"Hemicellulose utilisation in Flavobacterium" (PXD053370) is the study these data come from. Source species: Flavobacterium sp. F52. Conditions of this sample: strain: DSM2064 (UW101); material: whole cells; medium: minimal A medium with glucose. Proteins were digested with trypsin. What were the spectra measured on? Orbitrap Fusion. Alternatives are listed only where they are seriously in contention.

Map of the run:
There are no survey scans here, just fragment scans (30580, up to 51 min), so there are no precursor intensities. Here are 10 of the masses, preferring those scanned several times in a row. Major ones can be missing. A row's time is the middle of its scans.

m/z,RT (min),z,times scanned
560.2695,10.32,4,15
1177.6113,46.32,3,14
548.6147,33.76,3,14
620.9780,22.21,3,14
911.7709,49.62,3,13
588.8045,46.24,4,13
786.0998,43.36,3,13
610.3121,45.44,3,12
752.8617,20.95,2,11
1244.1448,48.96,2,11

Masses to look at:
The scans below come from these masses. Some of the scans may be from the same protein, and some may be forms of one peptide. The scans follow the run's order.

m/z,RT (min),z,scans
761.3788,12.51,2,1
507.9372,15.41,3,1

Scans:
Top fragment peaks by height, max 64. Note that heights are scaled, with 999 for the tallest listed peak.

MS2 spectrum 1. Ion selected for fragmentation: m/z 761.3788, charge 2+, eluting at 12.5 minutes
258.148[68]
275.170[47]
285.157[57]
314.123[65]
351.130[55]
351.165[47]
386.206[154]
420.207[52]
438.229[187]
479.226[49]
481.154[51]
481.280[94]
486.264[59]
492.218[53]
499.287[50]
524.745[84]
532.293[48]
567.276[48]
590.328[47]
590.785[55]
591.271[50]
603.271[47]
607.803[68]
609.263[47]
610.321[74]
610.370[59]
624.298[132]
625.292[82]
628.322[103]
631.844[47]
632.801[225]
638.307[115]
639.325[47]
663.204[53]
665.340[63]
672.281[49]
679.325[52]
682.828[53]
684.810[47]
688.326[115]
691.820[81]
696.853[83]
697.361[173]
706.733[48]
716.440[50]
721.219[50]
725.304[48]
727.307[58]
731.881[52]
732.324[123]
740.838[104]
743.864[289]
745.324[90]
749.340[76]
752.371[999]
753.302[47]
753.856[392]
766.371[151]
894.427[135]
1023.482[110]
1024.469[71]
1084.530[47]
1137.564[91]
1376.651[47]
Suggested sequence: EKQLEQQAEYQK
Probability correct: 99%
Matched peaks:
258.148 b2
275.170 y2
386.206 b3
438.229 y3
481.280 b4-H2O
499.287 b4
567.276 y4
610.321 b5-H2O
624.298 b10²⁺
628.322 b5
632.801 y10²⁺
638.307 y5
679.325 b11-H2O²⁺
688.326 b11²⁺
696.853 y11²⁺
749.340 y6-NH3
752.371 prec-H2O²⁺
766.371 y6
894.427 y7
1023.482 y8
1084.530 b9

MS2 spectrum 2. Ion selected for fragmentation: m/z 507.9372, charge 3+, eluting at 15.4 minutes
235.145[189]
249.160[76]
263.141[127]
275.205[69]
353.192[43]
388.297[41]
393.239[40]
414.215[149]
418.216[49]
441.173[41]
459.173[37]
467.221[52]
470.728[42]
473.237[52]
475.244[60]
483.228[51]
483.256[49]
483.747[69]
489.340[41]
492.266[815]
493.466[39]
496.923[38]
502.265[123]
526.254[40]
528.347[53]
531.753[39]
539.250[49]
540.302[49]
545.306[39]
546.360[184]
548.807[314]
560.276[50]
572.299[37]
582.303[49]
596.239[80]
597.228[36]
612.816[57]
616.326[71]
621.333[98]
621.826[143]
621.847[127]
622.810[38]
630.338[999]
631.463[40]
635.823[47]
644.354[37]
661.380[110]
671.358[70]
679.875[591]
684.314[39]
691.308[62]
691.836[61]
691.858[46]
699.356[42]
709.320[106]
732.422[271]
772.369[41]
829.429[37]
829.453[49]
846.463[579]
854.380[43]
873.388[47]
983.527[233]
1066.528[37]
Suggested sequence: YVYIHNADGTIKK
Probability correct: 99%
Matched peaks:
235.145 a2
263.141 b2
275.205 y2
388.297 y3
414.215 internal YIH
483.256 y9-H2O²⁺
483.747 y9-NH3²⁺
489.340 y4
492.266 y9²⁺
502.265 prec-NH3³⁺
528.347 y5-H2O
540.302 y10-NH3²⁺
546.360 y5
548.807 y10²⁺
621.333 y11-H2O²⁺
621.826 y11-NH3²⁺
630.338 y11²⁺
644.354 y6-NH3
661.380 y6
671.358 y12-NH3²⁺
679.875 y12²⁺
732.422 y7
772.369 b6-H2O
829.453 y8-NH3
846.463 y8
983.527 y9

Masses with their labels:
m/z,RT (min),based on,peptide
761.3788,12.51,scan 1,EKQLEQQAEYQK
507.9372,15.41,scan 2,YVYIHNADGTIKK